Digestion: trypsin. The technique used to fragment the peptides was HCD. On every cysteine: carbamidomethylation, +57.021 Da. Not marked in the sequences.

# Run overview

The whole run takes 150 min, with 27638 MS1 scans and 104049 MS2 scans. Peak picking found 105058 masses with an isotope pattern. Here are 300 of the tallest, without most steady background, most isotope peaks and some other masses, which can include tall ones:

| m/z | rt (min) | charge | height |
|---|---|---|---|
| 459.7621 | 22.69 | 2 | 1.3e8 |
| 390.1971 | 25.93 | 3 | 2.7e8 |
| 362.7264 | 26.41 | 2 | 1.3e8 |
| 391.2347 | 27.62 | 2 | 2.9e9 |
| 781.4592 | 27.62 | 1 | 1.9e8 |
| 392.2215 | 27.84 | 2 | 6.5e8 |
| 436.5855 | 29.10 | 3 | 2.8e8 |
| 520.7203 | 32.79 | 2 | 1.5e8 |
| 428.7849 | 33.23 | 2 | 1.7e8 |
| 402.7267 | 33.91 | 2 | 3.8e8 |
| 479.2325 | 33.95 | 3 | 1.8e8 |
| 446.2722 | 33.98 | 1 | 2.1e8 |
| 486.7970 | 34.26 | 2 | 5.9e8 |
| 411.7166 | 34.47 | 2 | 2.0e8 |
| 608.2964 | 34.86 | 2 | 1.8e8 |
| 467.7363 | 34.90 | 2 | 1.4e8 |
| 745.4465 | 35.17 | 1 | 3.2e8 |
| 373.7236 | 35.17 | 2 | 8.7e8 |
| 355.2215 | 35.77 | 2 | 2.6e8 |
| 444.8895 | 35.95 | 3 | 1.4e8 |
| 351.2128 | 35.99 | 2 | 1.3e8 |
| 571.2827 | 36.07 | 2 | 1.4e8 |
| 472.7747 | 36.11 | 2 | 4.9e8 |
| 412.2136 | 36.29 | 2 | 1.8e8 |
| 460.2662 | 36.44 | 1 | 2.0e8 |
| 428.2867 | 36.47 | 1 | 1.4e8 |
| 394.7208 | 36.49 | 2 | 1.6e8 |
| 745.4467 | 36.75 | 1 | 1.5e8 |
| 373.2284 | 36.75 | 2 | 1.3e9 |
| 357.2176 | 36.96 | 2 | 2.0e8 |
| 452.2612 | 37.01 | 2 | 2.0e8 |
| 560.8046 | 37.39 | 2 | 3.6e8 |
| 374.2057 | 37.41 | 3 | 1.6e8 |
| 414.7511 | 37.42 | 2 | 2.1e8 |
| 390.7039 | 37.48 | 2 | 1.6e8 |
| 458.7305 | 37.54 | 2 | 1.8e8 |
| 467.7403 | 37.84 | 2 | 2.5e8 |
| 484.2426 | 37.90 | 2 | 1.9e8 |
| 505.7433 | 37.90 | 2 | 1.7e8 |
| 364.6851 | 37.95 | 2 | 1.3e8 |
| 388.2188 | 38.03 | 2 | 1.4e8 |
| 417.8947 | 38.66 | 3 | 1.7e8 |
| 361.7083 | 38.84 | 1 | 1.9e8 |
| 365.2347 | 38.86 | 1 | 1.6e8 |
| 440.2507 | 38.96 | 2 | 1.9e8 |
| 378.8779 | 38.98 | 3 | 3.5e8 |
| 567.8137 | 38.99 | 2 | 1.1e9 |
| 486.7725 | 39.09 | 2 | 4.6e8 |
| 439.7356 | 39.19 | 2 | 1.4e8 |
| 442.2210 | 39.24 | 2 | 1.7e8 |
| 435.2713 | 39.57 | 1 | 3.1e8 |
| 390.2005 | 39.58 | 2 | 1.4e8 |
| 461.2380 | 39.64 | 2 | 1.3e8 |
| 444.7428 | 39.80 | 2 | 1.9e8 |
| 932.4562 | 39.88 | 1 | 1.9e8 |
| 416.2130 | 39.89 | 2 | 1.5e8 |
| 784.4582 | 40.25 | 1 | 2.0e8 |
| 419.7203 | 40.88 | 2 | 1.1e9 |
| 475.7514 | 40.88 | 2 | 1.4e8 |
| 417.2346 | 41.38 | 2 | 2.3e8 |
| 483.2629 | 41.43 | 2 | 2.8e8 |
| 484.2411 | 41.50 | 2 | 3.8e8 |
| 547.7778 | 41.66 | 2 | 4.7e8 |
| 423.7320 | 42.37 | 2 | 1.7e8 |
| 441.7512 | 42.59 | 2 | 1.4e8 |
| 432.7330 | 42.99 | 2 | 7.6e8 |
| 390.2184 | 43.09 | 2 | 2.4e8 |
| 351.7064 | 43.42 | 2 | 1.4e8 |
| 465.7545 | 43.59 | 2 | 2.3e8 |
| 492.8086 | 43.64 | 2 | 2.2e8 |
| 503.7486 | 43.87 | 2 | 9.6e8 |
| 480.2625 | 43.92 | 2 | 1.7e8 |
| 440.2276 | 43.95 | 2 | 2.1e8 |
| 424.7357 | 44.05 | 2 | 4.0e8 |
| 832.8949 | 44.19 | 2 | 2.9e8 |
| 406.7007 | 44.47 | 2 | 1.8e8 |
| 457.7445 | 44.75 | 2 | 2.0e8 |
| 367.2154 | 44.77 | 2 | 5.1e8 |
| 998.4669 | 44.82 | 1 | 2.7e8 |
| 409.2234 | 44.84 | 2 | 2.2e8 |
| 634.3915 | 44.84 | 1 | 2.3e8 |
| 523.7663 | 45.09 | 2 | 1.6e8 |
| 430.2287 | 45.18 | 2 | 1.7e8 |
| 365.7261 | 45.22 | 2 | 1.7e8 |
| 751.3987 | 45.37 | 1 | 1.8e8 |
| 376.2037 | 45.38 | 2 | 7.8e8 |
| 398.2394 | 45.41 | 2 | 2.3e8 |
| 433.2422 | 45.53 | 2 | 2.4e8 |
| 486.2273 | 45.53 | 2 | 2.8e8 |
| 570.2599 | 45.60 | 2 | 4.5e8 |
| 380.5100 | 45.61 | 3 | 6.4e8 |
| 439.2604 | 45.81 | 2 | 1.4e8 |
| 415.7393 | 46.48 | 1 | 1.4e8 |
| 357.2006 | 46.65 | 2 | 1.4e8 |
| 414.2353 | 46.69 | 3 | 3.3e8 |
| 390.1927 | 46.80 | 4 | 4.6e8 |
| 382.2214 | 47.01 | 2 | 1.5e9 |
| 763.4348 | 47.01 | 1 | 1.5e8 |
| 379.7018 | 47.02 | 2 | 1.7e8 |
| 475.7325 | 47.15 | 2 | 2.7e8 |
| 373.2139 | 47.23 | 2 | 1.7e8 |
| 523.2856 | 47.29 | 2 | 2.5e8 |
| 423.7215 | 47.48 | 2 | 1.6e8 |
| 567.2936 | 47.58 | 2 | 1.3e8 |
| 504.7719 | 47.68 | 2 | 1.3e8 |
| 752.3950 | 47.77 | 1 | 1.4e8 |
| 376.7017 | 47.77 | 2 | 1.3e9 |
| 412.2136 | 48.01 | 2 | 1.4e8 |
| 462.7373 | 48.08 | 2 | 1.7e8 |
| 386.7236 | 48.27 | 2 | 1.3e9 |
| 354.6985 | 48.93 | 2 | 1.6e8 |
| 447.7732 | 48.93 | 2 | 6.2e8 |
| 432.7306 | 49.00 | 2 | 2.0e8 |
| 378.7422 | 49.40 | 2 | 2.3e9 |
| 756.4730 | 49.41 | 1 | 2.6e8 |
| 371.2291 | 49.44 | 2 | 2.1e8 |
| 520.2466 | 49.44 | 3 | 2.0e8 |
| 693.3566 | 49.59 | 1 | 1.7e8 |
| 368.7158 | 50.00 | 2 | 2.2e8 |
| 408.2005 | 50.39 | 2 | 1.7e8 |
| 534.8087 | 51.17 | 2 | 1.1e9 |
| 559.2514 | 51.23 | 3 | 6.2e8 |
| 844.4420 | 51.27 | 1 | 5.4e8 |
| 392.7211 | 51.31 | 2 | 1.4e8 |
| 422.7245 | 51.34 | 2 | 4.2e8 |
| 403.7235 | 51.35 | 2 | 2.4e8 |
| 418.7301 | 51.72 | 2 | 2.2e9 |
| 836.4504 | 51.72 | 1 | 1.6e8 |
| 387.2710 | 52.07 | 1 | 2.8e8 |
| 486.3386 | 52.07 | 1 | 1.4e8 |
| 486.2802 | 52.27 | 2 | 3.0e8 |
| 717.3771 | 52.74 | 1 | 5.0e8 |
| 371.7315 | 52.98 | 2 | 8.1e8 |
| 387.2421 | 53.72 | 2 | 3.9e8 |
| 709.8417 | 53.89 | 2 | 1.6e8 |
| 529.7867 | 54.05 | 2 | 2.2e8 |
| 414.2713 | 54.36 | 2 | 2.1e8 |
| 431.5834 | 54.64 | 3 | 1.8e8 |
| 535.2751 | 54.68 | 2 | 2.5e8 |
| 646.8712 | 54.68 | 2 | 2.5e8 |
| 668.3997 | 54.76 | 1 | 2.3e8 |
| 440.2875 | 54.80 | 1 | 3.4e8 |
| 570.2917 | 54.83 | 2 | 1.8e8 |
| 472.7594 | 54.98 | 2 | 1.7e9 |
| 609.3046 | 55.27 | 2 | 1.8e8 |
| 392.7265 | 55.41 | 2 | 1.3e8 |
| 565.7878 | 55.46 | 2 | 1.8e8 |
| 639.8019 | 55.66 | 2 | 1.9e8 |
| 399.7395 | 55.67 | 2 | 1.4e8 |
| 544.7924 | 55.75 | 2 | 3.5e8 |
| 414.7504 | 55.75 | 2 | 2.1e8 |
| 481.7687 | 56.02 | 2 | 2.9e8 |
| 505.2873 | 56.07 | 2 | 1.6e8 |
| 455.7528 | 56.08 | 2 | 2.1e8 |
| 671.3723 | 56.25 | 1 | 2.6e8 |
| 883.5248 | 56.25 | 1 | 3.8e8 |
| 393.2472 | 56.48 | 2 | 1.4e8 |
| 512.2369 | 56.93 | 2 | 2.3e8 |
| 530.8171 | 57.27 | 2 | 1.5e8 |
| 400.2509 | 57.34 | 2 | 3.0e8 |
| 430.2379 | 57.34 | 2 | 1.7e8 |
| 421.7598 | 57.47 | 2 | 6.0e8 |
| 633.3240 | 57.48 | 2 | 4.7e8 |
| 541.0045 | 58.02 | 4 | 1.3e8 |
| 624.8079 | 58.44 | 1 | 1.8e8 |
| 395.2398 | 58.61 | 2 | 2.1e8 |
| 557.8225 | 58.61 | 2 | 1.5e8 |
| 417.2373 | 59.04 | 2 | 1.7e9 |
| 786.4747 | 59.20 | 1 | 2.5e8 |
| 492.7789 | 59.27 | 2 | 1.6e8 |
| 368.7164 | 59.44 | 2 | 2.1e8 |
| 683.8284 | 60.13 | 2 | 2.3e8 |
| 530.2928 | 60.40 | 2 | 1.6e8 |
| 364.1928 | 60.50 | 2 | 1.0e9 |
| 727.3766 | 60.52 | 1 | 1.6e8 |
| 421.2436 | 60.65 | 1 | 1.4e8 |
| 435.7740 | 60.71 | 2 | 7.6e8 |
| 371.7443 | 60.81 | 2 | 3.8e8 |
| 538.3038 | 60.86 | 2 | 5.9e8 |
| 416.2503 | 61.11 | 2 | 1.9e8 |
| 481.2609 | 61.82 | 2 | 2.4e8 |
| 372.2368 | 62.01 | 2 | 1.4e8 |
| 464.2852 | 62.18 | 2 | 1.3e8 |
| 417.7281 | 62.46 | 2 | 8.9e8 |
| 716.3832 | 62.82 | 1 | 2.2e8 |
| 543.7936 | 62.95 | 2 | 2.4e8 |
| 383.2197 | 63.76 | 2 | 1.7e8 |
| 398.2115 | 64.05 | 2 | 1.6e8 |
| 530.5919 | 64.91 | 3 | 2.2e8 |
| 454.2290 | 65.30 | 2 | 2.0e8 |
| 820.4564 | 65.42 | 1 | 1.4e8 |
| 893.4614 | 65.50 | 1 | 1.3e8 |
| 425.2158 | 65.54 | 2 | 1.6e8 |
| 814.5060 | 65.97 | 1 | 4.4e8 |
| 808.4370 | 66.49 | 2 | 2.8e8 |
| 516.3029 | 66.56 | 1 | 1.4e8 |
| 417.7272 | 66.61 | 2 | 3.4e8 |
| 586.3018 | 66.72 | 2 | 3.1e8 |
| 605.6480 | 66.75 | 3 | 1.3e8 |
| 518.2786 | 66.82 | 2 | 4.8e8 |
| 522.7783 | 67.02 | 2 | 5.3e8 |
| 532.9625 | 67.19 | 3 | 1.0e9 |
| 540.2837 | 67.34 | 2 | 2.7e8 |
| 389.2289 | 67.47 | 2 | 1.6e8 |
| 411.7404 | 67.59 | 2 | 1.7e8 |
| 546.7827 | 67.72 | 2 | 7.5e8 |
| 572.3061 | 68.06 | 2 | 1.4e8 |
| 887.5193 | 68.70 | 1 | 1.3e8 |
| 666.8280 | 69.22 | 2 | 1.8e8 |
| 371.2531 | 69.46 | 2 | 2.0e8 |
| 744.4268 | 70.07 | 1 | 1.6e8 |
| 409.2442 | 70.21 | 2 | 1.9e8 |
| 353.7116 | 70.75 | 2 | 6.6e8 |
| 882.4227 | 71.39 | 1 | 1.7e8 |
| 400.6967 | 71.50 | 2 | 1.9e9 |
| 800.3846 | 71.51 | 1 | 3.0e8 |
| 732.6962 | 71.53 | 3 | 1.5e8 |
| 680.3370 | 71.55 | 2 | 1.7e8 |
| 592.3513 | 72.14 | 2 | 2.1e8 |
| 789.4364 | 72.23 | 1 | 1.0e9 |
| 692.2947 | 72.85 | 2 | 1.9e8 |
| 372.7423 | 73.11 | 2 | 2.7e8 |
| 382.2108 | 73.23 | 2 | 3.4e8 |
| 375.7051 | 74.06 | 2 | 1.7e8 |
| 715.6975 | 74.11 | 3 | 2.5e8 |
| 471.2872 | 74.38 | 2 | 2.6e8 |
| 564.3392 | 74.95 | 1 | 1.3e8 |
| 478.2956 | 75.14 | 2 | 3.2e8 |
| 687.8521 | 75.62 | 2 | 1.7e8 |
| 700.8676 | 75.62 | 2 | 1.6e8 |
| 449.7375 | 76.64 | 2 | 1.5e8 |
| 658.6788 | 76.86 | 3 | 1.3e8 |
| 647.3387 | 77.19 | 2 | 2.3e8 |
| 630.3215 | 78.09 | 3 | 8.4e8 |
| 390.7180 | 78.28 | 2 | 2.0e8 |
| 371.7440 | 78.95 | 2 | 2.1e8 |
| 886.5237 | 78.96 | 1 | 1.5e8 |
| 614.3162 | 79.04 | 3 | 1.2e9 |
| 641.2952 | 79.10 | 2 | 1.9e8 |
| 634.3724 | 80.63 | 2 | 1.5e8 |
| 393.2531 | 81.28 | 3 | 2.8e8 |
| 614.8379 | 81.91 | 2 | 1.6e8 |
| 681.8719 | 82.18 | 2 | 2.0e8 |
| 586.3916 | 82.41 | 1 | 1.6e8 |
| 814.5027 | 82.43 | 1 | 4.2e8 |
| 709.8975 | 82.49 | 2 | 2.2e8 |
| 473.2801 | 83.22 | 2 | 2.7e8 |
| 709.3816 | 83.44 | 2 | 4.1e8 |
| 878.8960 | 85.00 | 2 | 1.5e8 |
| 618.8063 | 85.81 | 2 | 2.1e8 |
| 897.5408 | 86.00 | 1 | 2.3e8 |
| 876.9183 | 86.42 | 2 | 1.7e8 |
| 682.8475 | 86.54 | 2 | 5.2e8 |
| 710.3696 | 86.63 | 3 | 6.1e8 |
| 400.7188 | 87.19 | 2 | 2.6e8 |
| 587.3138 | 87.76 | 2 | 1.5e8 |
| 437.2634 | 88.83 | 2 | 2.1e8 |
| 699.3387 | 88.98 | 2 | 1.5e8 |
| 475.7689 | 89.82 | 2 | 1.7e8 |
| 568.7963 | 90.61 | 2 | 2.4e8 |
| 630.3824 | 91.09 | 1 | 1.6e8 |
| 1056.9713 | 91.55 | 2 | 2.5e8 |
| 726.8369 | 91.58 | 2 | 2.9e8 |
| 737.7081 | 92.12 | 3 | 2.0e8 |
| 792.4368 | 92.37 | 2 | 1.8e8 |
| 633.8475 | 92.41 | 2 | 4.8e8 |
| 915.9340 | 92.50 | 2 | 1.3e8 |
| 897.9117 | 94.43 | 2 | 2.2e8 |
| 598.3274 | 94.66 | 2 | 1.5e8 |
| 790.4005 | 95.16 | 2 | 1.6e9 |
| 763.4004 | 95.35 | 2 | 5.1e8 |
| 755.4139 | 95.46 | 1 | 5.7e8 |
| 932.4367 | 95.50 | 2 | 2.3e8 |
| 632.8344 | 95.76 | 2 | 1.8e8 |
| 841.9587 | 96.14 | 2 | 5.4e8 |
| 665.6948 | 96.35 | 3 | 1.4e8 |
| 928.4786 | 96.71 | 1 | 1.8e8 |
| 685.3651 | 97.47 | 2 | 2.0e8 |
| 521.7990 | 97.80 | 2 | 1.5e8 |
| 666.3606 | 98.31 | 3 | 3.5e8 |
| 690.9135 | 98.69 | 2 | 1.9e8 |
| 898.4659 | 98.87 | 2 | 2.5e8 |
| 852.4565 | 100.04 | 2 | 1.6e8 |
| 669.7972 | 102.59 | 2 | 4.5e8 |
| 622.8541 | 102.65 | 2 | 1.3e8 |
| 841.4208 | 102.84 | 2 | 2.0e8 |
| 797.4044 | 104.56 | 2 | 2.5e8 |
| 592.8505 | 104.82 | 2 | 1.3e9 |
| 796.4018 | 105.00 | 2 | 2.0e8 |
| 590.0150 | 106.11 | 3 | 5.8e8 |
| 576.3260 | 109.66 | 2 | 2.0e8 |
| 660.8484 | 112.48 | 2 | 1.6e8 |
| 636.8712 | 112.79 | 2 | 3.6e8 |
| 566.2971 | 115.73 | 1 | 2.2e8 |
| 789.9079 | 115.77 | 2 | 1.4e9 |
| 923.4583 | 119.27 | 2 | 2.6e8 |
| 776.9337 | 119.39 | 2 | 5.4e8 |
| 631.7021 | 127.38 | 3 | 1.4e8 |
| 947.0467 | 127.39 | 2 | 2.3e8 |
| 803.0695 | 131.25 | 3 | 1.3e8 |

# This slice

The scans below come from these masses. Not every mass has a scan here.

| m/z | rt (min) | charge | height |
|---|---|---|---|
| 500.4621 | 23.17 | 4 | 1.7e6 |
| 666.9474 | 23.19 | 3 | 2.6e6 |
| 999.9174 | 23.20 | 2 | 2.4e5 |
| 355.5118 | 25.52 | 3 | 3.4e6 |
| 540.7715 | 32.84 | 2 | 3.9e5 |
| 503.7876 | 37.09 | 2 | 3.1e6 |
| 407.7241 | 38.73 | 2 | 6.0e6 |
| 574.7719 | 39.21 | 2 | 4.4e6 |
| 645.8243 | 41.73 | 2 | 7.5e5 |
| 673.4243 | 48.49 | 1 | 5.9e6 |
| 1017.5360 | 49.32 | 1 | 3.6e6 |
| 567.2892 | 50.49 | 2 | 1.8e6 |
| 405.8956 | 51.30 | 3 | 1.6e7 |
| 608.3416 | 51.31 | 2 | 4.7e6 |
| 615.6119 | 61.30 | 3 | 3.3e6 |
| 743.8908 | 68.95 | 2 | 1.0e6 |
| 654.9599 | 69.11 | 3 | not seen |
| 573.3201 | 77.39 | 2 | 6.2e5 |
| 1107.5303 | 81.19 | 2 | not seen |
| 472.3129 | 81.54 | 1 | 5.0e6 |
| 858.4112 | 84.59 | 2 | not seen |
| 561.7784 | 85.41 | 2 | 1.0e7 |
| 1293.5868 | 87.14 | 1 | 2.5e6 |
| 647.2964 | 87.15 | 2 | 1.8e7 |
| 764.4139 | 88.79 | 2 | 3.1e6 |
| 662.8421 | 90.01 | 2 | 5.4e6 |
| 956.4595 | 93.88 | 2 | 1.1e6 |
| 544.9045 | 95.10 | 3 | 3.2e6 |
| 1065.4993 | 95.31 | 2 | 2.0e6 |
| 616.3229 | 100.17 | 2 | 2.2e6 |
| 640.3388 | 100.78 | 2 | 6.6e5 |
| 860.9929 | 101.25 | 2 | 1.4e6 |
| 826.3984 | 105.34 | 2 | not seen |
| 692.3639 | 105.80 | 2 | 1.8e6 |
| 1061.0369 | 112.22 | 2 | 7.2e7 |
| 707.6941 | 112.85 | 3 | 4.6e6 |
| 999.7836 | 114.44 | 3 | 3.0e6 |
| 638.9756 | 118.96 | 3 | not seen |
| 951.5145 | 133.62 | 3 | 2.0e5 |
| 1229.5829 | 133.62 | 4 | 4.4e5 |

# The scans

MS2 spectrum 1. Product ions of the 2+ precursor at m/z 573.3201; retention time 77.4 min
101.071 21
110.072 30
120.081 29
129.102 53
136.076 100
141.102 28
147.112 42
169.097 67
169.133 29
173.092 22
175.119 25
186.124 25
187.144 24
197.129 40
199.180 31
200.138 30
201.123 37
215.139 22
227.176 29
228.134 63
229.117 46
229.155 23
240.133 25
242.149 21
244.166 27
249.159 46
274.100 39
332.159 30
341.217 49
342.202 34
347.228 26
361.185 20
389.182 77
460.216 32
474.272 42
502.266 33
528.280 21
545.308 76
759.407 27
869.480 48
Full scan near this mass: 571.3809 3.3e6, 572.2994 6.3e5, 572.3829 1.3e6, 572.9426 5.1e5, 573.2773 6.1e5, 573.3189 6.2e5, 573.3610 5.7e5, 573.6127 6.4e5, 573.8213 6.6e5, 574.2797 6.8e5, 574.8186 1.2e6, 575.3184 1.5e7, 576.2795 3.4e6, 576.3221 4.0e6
Proposed peptides:
1. YIGPAGLVAER (likely)
Annotated peaks: [(136.08, "immonium Y"), (175.12, "y1+"), (249.16, "a2+"), (474.27, "y4+"), (502.27, "b5+"), (869.48, "y9+")]

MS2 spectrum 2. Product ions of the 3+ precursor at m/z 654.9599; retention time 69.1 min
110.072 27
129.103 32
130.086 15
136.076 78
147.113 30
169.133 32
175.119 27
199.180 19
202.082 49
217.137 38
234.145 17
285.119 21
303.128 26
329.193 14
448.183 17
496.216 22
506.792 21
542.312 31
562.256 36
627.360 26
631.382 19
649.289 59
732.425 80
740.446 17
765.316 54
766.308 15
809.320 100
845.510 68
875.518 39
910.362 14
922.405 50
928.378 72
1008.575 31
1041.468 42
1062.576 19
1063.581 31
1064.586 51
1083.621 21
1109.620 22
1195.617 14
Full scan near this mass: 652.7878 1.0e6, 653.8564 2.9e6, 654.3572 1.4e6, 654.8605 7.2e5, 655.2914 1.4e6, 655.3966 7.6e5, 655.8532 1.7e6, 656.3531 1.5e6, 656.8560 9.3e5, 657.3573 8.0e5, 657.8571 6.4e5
Proposed peptides:
1. HQETPGDYLLCSGSQDR (near certain)
Annotated peaks: [(110.07, "immonium H"), (136.08, "immonium Y"), (175.12, "y1+"), (496.22, "b4+"), (562.26, "y5+"), (649.29, "y6+"), (765.32, "b7+"), (809.32, "y7+"), (910.36, "b8-H2O+"), (922.41, "y8+"), (928.38, "b8+"), (1041.47, "b9+")]
Apparently also in the isolation window: SNTYITTAGAALK [z=2] - y1+ 147.11, b2+ 202.08, b3+ 303.13, y8+ 732.43, y9+ 845.51, y10+ 1008.58, y11+ 1109.62

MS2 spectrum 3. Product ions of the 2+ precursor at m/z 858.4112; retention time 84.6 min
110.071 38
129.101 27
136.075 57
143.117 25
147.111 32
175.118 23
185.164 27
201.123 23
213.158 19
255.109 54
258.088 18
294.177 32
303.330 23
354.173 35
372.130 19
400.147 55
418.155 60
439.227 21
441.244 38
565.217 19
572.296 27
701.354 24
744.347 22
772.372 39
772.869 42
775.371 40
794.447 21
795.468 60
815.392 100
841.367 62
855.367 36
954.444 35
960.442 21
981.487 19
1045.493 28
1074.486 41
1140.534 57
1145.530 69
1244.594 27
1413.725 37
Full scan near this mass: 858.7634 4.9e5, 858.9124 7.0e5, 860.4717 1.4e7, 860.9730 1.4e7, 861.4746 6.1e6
Proposed peptides:
1. VAGDEVANCVYVYTR (near certain)
Annotated peaks: [(136.08, "immonium Y"), (143.12, "a2+"), (175.12, "y1+"), (439.23, "y3+"), (701.35, "y5+"), (960.44, "y7+"), (1074.49, "y8+"), (1145.53, "y9+"), (1244.59, "y10+")]

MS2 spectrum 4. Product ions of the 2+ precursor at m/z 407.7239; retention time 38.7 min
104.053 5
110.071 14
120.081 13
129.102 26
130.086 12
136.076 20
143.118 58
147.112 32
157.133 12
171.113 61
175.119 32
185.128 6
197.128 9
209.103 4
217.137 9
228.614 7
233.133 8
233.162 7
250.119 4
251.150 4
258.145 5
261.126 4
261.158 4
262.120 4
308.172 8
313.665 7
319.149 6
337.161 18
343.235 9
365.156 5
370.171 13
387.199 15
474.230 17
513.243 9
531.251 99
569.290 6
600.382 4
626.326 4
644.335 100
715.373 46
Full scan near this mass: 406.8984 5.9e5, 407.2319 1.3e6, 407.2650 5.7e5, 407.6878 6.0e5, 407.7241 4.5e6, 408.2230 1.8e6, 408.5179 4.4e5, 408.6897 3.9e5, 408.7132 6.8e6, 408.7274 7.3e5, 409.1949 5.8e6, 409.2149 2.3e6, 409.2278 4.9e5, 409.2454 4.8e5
Proposed peptides:
1. VALGSPDR (near certain)
Annotated peaks: [(143.12, "a2+"), (157.13, "int. AL-CO"), (171.11, "b2+"), (175.12, "y1+"), (185.13, "int. AL"), (228.61, "y4-H2O++"), (258.15, "int. LGS"), (313.67, "y6-H2O++"), (370.17, "y3-NH3+"), (387.20, "y3+"), (474.23, "y4+"), (513.24, "y5-H2O+"), (531.25, "y5+"), (626.33, "y6-H2O+"), (644.34, "y6+"), (715.37, "y7+")]

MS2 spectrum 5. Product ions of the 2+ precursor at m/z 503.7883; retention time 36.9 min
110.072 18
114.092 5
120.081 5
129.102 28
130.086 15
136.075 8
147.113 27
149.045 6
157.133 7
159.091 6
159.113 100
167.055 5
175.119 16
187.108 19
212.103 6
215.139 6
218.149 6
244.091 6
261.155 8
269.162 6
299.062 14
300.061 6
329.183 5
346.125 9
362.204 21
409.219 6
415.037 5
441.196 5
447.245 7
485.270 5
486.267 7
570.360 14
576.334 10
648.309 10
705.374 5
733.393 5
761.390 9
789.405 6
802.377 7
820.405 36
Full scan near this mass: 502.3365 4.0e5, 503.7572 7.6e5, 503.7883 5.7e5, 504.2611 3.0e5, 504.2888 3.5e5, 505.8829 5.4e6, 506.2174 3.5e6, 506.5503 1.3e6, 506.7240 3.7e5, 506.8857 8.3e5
Proposed peptides:
1. IADHPNIVK (near certain)
Annotated peaks: [(110.07, "immonium H"), (129.10, "y1-H2O+"), (130.09, "y1-NH3+"), (147.11, "y1+"), (157.13, "a2+"), (447.25, "y8++"), (570.36, "y5+"), (648.31, "b6+"), (733.39, "a7+"), (761.39, "b7+")]

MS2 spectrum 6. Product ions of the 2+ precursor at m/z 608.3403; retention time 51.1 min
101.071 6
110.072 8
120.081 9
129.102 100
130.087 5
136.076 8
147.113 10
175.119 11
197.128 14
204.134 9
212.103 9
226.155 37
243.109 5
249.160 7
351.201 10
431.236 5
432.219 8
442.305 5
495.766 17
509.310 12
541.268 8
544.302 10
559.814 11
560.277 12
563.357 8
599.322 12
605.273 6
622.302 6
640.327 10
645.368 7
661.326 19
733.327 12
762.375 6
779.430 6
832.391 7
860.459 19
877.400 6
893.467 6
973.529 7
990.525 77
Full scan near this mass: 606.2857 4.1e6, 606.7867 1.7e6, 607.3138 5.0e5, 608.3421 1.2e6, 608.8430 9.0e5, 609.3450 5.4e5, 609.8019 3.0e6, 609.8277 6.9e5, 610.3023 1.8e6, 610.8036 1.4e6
Proposed peptides:
1. PKPNSELVFGK (near certain)
Annotated peaks: [(120.08, "immonium F"), (129.10, "y1-H2O+"), (130.09, "y1-NH3+"), (147.11, "y1+"), (204.13, "y2+"), (226.16, "b2+"), (351.20, "y3+"), (495.77, "y9++"), (559.81, "y10++"), (563.36, "y5+"), (640.33, "int. PNSELV"), (779.43, "y7+"), (893.47, "y8+"), (990.53, "y9+")]

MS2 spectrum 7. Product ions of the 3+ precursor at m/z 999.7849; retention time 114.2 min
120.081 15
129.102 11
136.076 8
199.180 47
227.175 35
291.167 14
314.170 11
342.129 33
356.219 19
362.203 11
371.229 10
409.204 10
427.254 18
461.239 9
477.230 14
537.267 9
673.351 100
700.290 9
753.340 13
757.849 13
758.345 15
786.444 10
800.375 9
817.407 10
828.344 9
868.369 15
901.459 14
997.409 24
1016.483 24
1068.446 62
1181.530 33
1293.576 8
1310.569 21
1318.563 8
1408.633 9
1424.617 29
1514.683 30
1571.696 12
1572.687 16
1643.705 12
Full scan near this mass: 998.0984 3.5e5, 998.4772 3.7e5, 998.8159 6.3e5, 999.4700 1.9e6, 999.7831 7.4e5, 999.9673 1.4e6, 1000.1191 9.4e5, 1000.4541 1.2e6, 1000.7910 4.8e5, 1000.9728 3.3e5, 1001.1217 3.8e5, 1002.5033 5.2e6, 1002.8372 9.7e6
Proposed peptides:
1. GVPEDPNFQSSGINFDNYDDIPVDASGK (very likely)
Annotated peaks: [(120.08, "immonium F"), (129.10, "a2+"), (136.08, "immonium Y"), (291.17, "y3+"), (342.13, "int. PED"), (362.20, "y4+"), (477.23, "y5+"), (673.35, "y7+"), (700.29, "int. PEDPNF"), (786.44, "y8+"), (901.46, "y9+"), (1016.48, "y10+"), (1293.58, "y12+"), (1408.63, "y13+"), (1424.62, "b14-H2O+"), (1571.70, "b15-H2O+"), (1572.69, "b15-NH3+")]

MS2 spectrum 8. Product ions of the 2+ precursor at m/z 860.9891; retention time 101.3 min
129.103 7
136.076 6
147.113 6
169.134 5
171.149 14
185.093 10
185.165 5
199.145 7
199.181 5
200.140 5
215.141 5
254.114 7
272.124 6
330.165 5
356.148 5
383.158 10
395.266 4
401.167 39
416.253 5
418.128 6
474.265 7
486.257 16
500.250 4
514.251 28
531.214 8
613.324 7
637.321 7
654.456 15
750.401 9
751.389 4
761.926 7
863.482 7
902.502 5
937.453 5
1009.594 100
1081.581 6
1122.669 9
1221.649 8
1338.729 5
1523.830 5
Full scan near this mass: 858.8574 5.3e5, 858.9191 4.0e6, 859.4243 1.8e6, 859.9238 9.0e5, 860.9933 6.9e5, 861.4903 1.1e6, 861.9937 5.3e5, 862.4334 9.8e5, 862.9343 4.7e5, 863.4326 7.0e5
Proposed peptides:
1. VVPSSEIPEEPAILIK (very likely)
Annotated peaks: [(129.10, "y1-H2O+"), (147.11, "y1+"), (171.15, "a2+"), (199.15, "b2+"), (254.11, "int. PSS-H2O"), (272.12, "int. PSS"), (330.17, "int. SEI"), (356.15, "int. PEE"), (395.27, "int. PAIL"), (401.17, "int. PSSE"), (514.25, "int. PSSEI"), (637.32, "int. PEEPAI"), (654.46, "y6+"), (761.93, "y14++"), (1009.59, "y9+"), (1122.67, "y10+")]

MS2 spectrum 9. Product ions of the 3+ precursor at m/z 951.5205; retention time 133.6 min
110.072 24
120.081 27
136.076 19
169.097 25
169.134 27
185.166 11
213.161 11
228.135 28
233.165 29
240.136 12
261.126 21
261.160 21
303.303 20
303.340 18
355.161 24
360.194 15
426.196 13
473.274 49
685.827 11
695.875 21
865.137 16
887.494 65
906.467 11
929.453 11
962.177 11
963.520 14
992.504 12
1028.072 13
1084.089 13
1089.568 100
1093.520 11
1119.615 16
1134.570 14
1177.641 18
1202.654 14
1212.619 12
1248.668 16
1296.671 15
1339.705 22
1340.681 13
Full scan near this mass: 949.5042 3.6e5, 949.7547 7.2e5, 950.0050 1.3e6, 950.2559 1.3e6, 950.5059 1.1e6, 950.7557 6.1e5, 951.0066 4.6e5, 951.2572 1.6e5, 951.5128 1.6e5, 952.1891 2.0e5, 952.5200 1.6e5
Proposed peptides:
1. FLPAADALLEM(ox)IVLHLPSPVTAQAYR (toss-up)
Annotated peaks: [(110.07, "immonium H"), (120.08, "immonium F"), (136.08, "immonium Y"), (233.17, "a2+"), (240.14, "int. PAA"), (261.16, "b2+"), (355.16, "int. PAAD"), (360.19, "int. M(ox)IV"), (426.20, "int. PAADA"), (473.27, "int. M(ox)IVL"), (992.50, "y9+"), (1084.09, "y19++"), (1089.57, "y10+"), (1119.62, "y20++"), (1202.65, "y11+"), (1296.67, "y24++"), (1339.71, "y12+")]

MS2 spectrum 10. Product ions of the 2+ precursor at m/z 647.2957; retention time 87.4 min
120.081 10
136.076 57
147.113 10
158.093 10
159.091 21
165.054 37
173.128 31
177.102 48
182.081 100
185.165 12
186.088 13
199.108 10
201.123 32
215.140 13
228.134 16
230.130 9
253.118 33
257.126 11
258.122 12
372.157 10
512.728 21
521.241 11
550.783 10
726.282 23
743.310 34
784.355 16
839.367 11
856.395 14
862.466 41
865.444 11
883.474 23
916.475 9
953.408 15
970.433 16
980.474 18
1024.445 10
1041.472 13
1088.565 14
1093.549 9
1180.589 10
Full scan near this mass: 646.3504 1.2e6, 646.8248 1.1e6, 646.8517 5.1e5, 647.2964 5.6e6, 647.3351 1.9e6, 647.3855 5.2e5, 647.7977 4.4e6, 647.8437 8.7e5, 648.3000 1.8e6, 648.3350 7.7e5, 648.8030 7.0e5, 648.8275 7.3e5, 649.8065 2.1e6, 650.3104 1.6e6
Proposed peptides:
1. WAGNANELNAAY (near certain)
Annotated peaks: [(136.08, "immonium Y"), (158.09, "int. NA-CO"), (159.09, "immonium W"), (182.08, "y1+"), (186.09, "int. NA"), (228.13, "int. LN"), (230.13, "a2+"), (253.12, "y2+"), (257.13, "int. NAA"), (258.12, "b2+"), (726.28, "b7-NH3+"), (743.31, "b7+"), (839.37, "b8-NH3+"), (856.40, "b8+"), (953.41, "b9-NH3+"), (970.43, "b9+"), (1024.45, "b10-NH3+"), (1041.47, "b10+")]

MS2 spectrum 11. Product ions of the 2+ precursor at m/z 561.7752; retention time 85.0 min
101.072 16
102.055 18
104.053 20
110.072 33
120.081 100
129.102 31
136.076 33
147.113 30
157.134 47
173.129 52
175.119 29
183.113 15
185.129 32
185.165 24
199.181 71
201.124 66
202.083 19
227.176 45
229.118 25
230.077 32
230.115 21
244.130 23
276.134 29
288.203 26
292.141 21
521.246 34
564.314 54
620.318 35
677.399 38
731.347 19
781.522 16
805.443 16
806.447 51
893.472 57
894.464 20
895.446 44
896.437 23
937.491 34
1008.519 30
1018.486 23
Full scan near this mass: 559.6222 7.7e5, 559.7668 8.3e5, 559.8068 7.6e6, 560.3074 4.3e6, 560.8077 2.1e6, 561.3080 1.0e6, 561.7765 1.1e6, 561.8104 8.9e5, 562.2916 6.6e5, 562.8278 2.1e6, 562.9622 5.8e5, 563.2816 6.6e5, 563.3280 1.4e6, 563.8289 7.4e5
Proposed peptides:
1. NDSELFELR (near certain)
Annotated peaks: [(102.06, "immonium E"), (120.08, "immonium F"), (175.12, "y1+"), (202.08, "a2+"), (230.08, "b2+"), (288.20, "y2+"), (564.31, "y4+"), (677.40, "y5+"), (806.45, "y6+"), (893.47, "y7+")]

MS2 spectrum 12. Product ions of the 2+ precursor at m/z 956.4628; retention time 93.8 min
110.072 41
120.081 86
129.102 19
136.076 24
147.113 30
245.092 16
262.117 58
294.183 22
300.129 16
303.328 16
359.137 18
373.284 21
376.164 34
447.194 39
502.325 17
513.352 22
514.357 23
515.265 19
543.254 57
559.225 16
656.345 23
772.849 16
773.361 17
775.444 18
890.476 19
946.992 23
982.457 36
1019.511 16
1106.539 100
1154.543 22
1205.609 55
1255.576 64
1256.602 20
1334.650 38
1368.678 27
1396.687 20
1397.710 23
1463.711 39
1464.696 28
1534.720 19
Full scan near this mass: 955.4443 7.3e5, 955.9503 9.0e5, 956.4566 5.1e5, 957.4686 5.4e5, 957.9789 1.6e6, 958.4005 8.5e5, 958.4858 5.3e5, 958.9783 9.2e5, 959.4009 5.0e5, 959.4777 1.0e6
Proposed peptides:
1. EIYHITTAPAEFEDFK via the M+1 peak (very likely)
Annotated peaks: [(110.07, "immonium H"), (120.08, "immonium F"), (129.10, "y1-H2O+"), (136.08, "immonium Y"), (147.11, "y1+"), (294.18, "y2+"), (515.27, "a4+"), (543.25, "b4+"), (656.35, "b5+"), (982.46, "y8+"), (1154.54, "y10+"), (1368.68, "y12+")]

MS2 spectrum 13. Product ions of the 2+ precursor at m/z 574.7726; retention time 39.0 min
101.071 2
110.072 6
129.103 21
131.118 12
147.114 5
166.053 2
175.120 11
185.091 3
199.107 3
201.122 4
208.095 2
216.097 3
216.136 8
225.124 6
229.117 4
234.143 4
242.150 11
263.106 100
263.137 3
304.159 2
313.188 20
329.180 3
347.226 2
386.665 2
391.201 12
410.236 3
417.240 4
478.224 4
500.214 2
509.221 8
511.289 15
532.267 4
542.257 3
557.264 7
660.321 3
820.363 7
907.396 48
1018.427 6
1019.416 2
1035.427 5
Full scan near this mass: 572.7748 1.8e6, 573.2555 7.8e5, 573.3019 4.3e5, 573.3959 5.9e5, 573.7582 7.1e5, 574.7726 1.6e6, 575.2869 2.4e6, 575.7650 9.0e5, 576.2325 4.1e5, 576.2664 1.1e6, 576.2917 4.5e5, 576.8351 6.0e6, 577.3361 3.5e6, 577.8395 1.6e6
Proposed peptides:
1. IQSCQDLER (near certain)
Annotated peaks: [(101.07, "immonium Q"), (175.12, "y1+"), (225.12, "b2-NH3+"), (242.15, "b2+"), (304.16, "y2+"), (329.18, "b3+"), (417.24, "y3+"), (509.22, "y8-H2O++"), (532.27, "y4+"), (660.32, "y5+"), (820.36, "y6+"), (907.40, "y7+"), (1018.43, "y8-NH3+"), (1035.43, "y8+")]

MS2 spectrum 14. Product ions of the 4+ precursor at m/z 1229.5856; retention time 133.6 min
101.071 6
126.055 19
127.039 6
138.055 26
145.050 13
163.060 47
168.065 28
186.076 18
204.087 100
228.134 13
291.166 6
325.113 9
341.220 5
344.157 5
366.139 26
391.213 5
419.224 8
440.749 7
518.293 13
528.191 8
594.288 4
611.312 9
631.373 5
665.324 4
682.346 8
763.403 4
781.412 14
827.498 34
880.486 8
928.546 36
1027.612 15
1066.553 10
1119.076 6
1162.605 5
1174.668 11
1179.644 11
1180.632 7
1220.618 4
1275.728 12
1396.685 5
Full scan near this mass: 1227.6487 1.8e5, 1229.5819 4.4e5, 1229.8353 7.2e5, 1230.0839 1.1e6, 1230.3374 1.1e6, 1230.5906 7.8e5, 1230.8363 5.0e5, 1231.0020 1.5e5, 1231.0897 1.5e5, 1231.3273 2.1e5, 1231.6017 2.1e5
Proposed peptides: no reliable match

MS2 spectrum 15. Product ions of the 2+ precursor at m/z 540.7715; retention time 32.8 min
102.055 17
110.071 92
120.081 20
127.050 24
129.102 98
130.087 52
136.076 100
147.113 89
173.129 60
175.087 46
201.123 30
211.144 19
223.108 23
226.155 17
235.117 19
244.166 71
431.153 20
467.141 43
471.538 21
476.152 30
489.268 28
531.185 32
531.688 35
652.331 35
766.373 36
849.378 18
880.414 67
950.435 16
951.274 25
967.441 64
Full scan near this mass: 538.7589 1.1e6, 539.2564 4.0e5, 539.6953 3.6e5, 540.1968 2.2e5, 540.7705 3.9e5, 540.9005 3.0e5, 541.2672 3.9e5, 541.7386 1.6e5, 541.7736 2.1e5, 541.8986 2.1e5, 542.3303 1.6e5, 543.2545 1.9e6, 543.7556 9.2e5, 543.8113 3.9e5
Proposed peptides:
1. LSNNYGTSPK (near certain)
Annotated peaks: [(129.10, "y1-H2O+"), (130.09, "y1-NH3+"), (136.08, "immonium Y"), (147.11, "y1+"), (173.13, "a2+"), (201.12, "b2+"), (226.16, "y2-H2O+"), (244.17, "y2+"), (489.27, "y5+"), (652.33, "y6+"), (766.37, "y7+"), (880.41, "y8+"), (967.44, "y9+")]

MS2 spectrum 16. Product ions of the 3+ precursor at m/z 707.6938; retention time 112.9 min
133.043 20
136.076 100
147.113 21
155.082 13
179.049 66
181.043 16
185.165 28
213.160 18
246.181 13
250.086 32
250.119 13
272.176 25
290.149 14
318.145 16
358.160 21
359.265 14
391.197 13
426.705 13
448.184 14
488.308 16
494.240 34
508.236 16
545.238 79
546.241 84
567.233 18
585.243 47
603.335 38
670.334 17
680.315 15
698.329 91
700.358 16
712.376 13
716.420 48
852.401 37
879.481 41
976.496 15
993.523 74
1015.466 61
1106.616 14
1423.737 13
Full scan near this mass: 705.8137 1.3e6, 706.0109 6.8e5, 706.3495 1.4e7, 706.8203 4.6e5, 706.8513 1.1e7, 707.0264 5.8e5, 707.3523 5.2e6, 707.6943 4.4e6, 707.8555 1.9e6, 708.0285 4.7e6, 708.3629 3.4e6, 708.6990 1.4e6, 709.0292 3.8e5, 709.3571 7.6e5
Proposed peptides:
1. CTVSHIPGYINYLDELVK (near certain)
Annotated peaks: [(133.04, "a1+"), (136.08, "immonium Y"), (147.11, "y1+"), (155.08, "int. PG"), (185.17, "int. LV-CO"), (213.16, "int. LV"), (246.18, "y2+"), (318.15, "int. PGY"), (358.16, "int. LDE"), (359.27, "y3+"), (391.20, "int. YIN"), (426.71, "b8++"), (448.18, "b4+"), (488.31, "y4+"), (508.24, "b9++"), (567.23, "b5-H2O+"), (585.24, "b5+"), (603.34, "y5+"), (670.33, "a6+"), (680.32, "b6-H2O+"), (698.33, "b6+"), (712.38, "y12++"), (716.42, "y6+"), (852.40, "b8+"), (879.48, "y7+"), (976.50, "y8-NH3+"), (993.52, "y8+"), (1015.47, "b9+"), (1106.62, "y9+"), (1423.74, "y12+")]

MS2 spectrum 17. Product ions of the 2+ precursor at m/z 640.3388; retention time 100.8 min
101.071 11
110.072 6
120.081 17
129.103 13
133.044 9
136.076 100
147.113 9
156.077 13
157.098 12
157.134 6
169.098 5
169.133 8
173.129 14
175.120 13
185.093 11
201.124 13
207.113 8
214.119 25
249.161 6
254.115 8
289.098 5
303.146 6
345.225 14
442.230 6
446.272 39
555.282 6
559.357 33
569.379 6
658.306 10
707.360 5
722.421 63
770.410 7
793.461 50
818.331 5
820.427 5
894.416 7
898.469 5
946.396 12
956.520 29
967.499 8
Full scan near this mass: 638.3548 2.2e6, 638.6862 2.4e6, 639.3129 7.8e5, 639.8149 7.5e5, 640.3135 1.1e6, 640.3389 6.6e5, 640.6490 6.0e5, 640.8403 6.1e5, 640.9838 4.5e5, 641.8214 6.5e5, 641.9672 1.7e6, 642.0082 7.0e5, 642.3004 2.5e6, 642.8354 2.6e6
Proposed peptides: unknown

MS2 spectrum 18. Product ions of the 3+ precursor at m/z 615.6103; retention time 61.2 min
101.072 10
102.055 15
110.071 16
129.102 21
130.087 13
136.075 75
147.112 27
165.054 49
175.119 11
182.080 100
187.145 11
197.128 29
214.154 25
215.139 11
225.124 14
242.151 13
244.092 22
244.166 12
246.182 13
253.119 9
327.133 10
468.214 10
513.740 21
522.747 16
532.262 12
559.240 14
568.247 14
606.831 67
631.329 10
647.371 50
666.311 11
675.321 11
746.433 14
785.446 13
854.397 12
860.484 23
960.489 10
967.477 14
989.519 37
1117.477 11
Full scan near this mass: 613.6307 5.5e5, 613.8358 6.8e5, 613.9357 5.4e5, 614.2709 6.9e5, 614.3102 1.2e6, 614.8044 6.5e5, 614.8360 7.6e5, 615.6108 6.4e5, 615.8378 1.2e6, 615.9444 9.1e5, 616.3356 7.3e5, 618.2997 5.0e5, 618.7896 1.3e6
Proposed peptides:
1. GHSHIVQDCTLTADGAY (very likely)
Annotated peaks: [(101.07, "immonium Q"), (110.07, "immonium H"), (136.08, "immonium Y"), (182.08, "y1+"), (244.09, "int. ADG"), (253.12, "y2+"), (532.26, "b5+"), (559.24, "b10-H2O++"), (568.25, "b10++"), (631.33, "b6+"), (666.31, "b12-H2O++"), (675.32, "b12++"), (1117.48, "b10-H2O+")]

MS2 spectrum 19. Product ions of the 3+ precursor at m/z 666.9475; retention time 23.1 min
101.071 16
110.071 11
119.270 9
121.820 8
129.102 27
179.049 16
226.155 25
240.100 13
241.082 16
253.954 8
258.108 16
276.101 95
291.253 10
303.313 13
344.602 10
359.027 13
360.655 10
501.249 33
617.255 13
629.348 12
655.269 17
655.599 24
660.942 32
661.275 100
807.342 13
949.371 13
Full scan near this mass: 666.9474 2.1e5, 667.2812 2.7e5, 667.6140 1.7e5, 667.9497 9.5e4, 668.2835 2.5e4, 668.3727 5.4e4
Proposed peptides:
1. QEQENHAECEDKPKPC (very likely)
Annotated peaks: [(101.07, "a1+"), (110.07, "immonium H"), (179.05, "y1+"), (226.16, "int. KP"), (240.10, "b2-H2O+"), (241.08, "b2-NH3+"), (258.11, "b2+"), (276.10, "y2+"), (501.25, "y4+"), (617.26, "y10++"), (629.35, "y5+"), (660.94, "precursor-H2O+++"), (661.28, "precursor-NH3+++"), (807.34, "y13++"), (949.37, "b8-NH3+")]

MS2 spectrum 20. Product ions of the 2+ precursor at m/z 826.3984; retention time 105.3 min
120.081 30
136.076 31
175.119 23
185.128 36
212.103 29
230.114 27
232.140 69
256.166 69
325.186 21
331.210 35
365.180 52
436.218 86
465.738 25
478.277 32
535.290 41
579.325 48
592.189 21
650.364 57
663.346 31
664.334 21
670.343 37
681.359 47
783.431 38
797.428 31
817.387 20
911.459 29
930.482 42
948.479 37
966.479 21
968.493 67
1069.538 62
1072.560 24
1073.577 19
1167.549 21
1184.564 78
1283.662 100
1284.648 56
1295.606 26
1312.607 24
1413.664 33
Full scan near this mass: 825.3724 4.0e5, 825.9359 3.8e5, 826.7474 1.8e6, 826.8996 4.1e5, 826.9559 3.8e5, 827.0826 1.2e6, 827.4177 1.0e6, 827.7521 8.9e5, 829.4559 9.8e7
Proposed peptides:
1. QDSYDLFLGGFRPH (toss-up)
Annotated peaks: [(120.08, "immonium F"), (136.08, "immonium Y"), (592.19, "b5-NH3+"), (670.34, "y6+"), (783.43, "y7+"), (817.39, "precursor-H2O++"), (930.48, "y8+")]

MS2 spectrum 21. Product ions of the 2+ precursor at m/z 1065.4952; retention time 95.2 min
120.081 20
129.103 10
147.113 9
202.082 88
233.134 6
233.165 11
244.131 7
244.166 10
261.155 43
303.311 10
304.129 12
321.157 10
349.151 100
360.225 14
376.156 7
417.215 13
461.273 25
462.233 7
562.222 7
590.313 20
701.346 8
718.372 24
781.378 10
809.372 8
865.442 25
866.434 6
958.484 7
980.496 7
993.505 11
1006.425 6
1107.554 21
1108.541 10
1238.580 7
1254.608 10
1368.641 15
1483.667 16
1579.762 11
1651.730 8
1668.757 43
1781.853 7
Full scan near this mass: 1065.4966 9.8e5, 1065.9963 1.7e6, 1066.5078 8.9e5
Proposed peptides:
1. SNFIGQDNFNQFQETVNK (near certain)
Annotated peaks: [(120.08, "immonium F"), (129.10, "y1-H2O+"), (147.11, "y1+"), (202.08, "b2+"), (244.13, "y2-NH3+"), (261.16, "y2+"), (321.16, "a3+"), (349.15, "b3+"), (360.23, "y3+"), (461.27, "y4+"), (462.23, "b4+"), (590.31, "y5+"), (701.35, "y6-NH3+"), (718.37, "y6+"), (865.44, "y7+"), (993.51, "y8+"), (1006.43, "b9-NH3+"), (1107.55, "y9+"), (1254.61, "y10+"), (1368.64, "y11+"), (1483.67, "y12+"), (1651.73, "b14-H2O+"), (1668.76, "y14+"), (1781.85, "y15+")]

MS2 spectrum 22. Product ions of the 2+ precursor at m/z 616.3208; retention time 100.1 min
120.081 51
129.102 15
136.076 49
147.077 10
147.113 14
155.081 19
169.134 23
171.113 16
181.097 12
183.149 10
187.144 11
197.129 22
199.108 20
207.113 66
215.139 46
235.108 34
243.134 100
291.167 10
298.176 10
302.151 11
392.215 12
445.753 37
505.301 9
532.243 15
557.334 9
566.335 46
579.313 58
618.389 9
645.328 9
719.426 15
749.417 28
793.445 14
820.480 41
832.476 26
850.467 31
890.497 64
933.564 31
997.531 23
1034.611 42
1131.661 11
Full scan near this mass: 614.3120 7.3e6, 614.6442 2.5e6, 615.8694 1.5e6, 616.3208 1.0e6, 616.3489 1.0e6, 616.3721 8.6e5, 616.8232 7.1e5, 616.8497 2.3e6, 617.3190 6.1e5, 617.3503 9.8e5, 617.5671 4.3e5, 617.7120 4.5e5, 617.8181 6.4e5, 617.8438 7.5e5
Proposed peptides:
1. AYFTGLPFTSK (near certain)
Annotated peaks: [(120.08, "immonium F"), (129.10, "y1-H2O+"), (136.08, "immonium Y"), (147.11, "y1+"), (207.11, "a2+"), (235.11, "b2+"), (579.31, "y5+"), (749.42, "y7+"), (850.47, "y8+"), (997.53, "y9+")]

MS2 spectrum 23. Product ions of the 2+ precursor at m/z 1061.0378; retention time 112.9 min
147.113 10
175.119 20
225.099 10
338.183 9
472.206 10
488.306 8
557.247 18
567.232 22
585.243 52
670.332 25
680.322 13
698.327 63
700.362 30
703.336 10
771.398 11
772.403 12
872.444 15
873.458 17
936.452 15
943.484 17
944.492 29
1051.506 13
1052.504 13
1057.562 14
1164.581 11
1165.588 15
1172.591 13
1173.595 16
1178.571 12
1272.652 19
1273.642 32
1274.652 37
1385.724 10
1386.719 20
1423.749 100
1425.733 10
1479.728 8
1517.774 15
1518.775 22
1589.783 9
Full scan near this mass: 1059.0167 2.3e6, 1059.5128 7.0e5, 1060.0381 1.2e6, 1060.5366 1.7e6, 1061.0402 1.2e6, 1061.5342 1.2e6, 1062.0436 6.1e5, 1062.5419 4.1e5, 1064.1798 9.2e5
Same neutral mass as scan 16, in a different charge state and at about the same time. Shared peaks include scan 16's b5+, b6+, y1+, y4+ and y12+.
Proposed peptides:
1. CTVSHIPGYINYLDELVK (very likely)
Annotated peaks: [(147.11, "y1+"), (338.18, "int. SHI"), (488.31, "y4+"), (557.25, "a5+"), (567.23, "b5-H2O+"), (585.24, "b5+"), (670.33, "a6+"), (680.32, "b6-H2O+"), (698.33, "b6+"), (703.34, "b12++"), (872.44, "y15-NH3++"), (1423.75, "y12+")]

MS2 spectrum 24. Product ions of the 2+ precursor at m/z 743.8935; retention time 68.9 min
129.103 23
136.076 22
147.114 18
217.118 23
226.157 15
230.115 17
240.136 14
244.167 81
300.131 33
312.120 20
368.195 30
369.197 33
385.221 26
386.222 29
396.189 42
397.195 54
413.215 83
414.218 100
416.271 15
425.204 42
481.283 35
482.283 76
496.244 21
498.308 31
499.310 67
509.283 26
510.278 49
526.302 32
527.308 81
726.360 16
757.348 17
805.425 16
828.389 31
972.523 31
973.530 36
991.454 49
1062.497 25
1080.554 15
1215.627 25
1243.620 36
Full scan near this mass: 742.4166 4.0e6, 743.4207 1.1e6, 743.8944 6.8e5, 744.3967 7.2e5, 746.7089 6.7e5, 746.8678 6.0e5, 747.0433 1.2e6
Proposed peptides:
1. LPPRPEDFQYPK (very likely)
Annotated peaks: [(129.10, "y1-H2O+"), (136.08, "immonium Y"), (147.11, "y1+"), (226.16, "y2-H2O+"), (244.17, "y2+"), (805.43, "b7+"), (1080.55, "b9+"), (1215.63, "a10+"), (1243.62, "b10+")]

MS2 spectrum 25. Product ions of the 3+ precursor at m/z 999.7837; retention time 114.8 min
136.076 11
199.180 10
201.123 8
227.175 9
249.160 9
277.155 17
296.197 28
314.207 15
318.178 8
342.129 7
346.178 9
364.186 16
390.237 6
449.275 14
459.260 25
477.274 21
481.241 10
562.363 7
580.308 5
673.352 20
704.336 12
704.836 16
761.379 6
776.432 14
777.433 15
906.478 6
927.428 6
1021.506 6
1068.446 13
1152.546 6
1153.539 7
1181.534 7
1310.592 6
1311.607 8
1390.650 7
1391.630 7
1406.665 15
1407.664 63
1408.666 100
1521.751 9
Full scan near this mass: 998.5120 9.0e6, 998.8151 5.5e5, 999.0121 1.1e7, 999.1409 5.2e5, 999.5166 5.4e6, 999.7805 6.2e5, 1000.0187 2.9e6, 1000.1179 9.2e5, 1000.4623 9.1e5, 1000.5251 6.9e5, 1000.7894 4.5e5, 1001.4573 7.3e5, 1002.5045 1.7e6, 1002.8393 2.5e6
Proposed peptides:
1. GVPEDPNFQSSGINFDNYDDIPVDASGK (toss-up)
Annotated peaks: [(136.08, "immonium Y"), (673.35, "y7+"), (1310.59, "b13-H2O+"), (1311.61, "b13-NH3+")]

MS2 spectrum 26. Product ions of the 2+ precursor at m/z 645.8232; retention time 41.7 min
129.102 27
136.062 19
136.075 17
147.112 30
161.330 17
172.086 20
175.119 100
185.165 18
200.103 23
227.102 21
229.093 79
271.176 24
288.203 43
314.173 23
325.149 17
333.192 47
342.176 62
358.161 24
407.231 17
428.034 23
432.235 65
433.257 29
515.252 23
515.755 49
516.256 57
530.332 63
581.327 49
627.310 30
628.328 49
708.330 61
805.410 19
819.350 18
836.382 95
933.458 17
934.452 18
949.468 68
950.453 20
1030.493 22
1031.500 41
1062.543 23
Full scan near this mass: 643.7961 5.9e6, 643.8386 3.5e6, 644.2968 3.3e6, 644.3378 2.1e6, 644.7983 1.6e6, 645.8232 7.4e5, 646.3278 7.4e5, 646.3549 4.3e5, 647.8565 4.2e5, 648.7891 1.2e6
Proposed peptides:
1. NNLLQSNSSASR (near certain)
Annotated peaks: [(175.12, "y1+"), (229.09, "b2+"), (325.15, "b3-NH3+"), (333.19, "y3+"), (342.18, "b3+"), (708.33, "y7+"), (819.35, "y8-NH3+"), (836.38, "y8+"), (949.47, "y9+"), (1062.54, "y10+")]

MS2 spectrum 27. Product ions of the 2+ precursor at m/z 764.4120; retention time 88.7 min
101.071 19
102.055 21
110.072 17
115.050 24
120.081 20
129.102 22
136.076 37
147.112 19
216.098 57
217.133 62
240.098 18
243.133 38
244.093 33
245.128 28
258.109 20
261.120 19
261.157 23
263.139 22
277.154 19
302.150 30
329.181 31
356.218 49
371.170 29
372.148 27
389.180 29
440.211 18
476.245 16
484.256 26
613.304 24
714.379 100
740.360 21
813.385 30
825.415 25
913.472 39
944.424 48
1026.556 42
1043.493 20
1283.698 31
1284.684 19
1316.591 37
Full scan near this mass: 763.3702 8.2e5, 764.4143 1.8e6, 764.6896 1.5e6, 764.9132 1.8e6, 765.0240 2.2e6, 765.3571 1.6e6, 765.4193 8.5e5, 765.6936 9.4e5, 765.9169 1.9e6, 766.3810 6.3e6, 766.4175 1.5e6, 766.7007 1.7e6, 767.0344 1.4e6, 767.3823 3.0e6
Proposed peptides:
1. PFGSILAQPENLNK (near certain)
Annotated peaks: [(101.07, "immonium Q"), (102.06, "immonium E"), (120.08, "immonium F"), (129.10, "y1-H2O+"), (147.11, "y1+"), (216.10, "int. EN-CO"), (217.13, "a2+"), (244.09, "int. EN"), (245.13, "b2+"), (261.16, "y2+"), (302.15, "b3+"), (371.17, "b4-H2O+"), (389.18, "b4+"), (484.26, "b5-H2O+"), (714.38, "y6+"), (825.42, "y7-NH3+"), (913.47, "y8+"), (1026.56, "y9+"), (1283.70, "y12+")]

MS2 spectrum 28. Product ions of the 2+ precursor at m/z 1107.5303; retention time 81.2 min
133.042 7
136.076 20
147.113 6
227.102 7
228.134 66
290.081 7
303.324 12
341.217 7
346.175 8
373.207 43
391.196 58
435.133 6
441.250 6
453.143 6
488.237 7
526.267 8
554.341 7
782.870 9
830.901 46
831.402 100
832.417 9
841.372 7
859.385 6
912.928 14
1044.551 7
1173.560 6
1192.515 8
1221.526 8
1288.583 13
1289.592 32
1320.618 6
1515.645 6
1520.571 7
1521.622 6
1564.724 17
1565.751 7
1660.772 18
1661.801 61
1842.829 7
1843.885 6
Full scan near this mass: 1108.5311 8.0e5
Proposed peptides:
1. LNYYPPFVLHESHEDPEK (very likely)
Annotated peaks: [(136.08, "immonium Y"), (147.11, "y1+"), (227.10, "int. PE"), (228.13, "b2+"), (373.21, "y3+"), (391.20, "b3+"), (441.25, "int. PPFV"), (488.24, "y4+"), (830.90, "y14++"), (841.37, "y7+"), (912.93, "b15-NH3++"), (1660.77, "y14+")]

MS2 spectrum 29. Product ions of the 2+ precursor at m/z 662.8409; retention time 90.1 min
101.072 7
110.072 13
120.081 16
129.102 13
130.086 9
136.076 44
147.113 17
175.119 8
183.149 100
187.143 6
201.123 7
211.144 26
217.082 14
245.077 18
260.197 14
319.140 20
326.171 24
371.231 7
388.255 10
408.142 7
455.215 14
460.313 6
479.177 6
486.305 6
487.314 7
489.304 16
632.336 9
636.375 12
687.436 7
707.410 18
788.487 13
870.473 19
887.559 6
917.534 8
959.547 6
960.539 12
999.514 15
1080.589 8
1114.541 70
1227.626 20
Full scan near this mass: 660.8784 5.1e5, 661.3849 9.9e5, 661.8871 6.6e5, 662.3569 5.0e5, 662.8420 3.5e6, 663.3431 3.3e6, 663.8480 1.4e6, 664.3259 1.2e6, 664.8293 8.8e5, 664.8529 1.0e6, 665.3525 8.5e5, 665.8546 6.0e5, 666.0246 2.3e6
Proposed peptides:
1. DEYESQISLLK (very likely)
Annotated peaks: [(101.07, "immonium Q"), (129.10, "y1-H2O+"), (130.09, "y1-NH3+"), (136.08, "immonium Y"), (147.11, "y1+"), (217.08, "a2+"), (245.08, "b2+"), (260.20, "y2+"), (408.14, "b3+"), (460.31, "y4+"), (788.49, "y7+"), (917.53, "y8+"), (1080.59, "y9+")]

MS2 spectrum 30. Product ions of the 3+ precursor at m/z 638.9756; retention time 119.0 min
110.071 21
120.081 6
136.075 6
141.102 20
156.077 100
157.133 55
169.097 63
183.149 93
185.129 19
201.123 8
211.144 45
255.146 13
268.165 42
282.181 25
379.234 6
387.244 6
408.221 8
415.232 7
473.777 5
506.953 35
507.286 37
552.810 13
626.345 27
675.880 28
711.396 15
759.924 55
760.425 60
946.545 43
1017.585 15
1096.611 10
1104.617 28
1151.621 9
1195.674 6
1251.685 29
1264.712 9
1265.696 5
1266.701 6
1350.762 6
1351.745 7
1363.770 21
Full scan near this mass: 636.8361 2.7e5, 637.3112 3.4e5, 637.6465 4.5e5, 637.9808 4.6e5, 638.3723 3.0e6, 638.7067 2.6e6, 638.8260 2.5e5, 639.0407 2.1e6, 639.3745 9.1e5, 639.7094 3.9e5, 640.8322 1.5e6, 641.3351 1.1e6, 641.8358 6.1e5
Proposed peptides:
1. FNADSEFSAKSWVN(deam)ALK (toss-up)
Annotated peaks: [(120.08, "immonium F"), (473.78, "y8++"), (552.81, "y10++"), (626.35, "y11++"), (946.55, "y8+"), (1017.59, "y9+"), (1104.62, "y10+"), (1251.69, "y11+")]

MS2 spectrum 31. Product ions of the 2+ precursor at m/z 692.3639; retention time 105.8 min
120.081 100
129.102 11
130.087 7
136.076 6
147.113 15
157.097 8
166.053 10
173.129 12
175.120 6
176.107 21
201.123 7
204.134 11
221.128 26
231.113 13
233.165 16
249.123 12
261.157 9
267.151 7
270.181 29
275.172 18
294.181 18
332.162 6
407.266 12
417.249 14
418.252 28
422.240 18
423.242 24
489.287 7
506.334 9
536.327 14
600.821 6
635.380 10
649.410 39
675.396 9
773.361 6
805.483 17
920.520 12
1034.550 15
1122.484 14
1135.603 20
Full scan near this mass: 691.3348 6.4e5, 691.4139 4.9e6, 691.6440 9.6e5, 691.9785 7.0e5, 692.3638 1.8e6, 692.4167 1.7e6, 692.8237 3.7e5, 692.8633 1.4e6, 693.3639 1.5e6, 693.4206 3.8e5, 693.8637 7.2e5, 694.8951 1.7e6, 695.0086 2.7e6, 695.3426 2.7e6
Proposed peptides:
1. FTTNDGLEVIFK (near certain)
Annotated peaks: [(120.08, "immonium F"), (129.10, "y1-H2O+"), (130.09, "y1-NH3+"), (147.11, "y1+"), (221.13, "a2+"), (231.11, "b2-H2O+"), (249.12, "b2+"), (294.18, "y2+"), (332.16, "b3-H2O+"), (407.27, "y3+"), (506.33, "y4+"), (635.38, "y5+"), (805.48, "y7+"), (920.52, "y8+"), (1034.55, "y9+"), (1135.60, "y10+")]

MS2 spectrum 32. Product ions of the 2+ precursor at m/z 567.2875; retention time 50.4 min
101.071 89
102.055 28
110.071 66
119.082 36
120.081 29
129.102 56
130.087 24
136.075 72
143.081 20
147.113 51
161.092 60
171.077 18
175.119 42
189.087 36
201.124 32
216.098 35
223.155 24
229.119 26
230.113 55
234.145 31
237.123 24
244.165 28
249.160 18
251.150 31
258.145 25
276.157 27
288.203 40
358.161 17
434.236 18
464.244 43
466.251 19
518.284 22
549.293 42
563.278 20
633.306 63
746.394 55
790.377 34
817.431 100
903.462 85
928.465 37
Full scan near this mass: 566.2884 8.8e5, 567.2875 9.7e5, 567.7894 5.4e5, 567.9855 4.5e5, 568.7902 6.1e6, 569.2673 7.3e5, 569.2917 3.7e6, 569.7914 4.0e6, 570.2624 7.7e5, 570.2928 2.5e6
Proposed peptides:
1. TSQAIDEIEK (near certain)
Annotated peaks: [(101.07, "immonium Q"), (102.06, "immonium E"), (129.10, "y1-H2O+"), (130.09, "y1-NH3+"), (147.11, "y1+"), (161.09, "a2+"), (171.08, "b2-H2O+"), (189.09, "b2+"), (258.15, "y2-H2O+"), (276.16, "y2+"), (358.16, "int. IDE"), (464.24, "y8-H2O++"), (518.28, "y4+"), (633.31, "y5+"), (746.39, "y6+"), (817.43, "y7+"), (928.47, "y8-NH3+")]

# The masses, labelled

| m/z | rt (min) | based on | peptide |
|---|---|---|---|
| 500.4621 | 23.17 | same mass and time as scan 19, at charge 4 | QEQENHAECEDKPKPC |
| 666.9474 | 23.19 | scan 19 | QEQENHAECEDKPKPC |
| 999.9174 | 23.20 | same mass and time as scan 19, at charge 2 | QEQENHAECEDKPKPC |
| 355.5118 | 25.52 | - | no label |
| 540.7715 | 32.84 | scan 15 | LSNNYGTSPK |
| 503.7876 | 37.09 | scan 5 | IADHPNIVK |
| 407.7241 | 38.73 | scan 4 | VALGSPDR |
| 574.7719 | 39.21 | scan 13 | IQSCQDLER |
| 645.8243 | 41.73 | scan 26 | NNLLQSNSSASR |
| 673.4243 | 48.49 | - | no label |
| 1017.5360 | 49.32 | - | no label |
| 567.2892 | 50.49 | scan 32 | TSQAIDEIEK |
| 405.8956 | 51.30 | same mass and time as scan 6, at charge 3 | PKPNSELVFGK |
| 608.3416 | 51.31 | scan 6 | PKPNSELVFGK |
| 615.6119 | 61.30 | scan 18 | GHSHIVQDCTLTADGAY |
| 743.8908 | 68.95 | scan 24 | LPPRPEDFQYPK |
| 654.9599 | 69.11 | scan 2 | HQETPGDYLLCSGSQDR |
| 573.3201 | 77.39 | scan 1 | YIGPAGLVAER (uncertain) |
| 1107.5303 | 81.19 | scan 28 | LNYYPPFVLHESHEDPEK |
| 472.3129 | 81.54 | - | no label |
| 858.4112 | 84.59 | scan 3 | VAGDEVANCVYVYTR |
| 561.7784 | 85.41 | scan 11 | NDSELFELR |
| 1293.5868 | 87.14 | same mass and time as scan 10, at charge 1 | WAGNANELNAAY |
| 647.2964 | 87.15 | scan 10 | WAGNANELNAAY |
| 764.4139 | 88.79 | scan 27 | PFGSILAQPENLNK |
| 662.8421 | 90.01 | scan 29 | DEYESQISLLK |
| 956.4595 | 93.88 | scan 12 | EIYHITTAPAEFEDFK via the M+1 peak |
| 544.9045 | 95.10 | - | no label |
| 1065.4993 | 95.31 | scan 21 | SNFIGQDNFNQFQETVNK |
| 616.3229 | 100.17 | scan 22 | AYFTGLPFTSK |
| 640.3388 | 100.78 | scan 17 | no label |
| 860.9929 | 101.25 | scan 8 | VVPSSEIPEEPAILIK |
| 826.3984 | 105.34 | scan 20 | QDSYDLFLGGFRPH (uncertain) |
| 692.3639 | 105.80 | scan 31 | FTTNDGLEVIFK |
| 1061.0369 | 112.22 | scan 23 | CTVSHIPGYINYLDELVK |
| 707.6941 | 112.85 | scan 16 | CTVSHIPGYINYLDELVK |
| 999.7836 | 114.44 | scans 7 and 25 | GVPEDPNFQSSGINFDNYDDIPVDASGK |
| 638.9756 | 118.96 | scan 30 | FNADSEFSAKSWVN(deam)ALK (uncertain) |
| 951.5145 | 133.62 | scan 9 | FLPAADALLEM(ox)IVLHLPSPVTAQAYR (only a guess) |
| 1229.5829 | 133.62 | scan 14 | no label |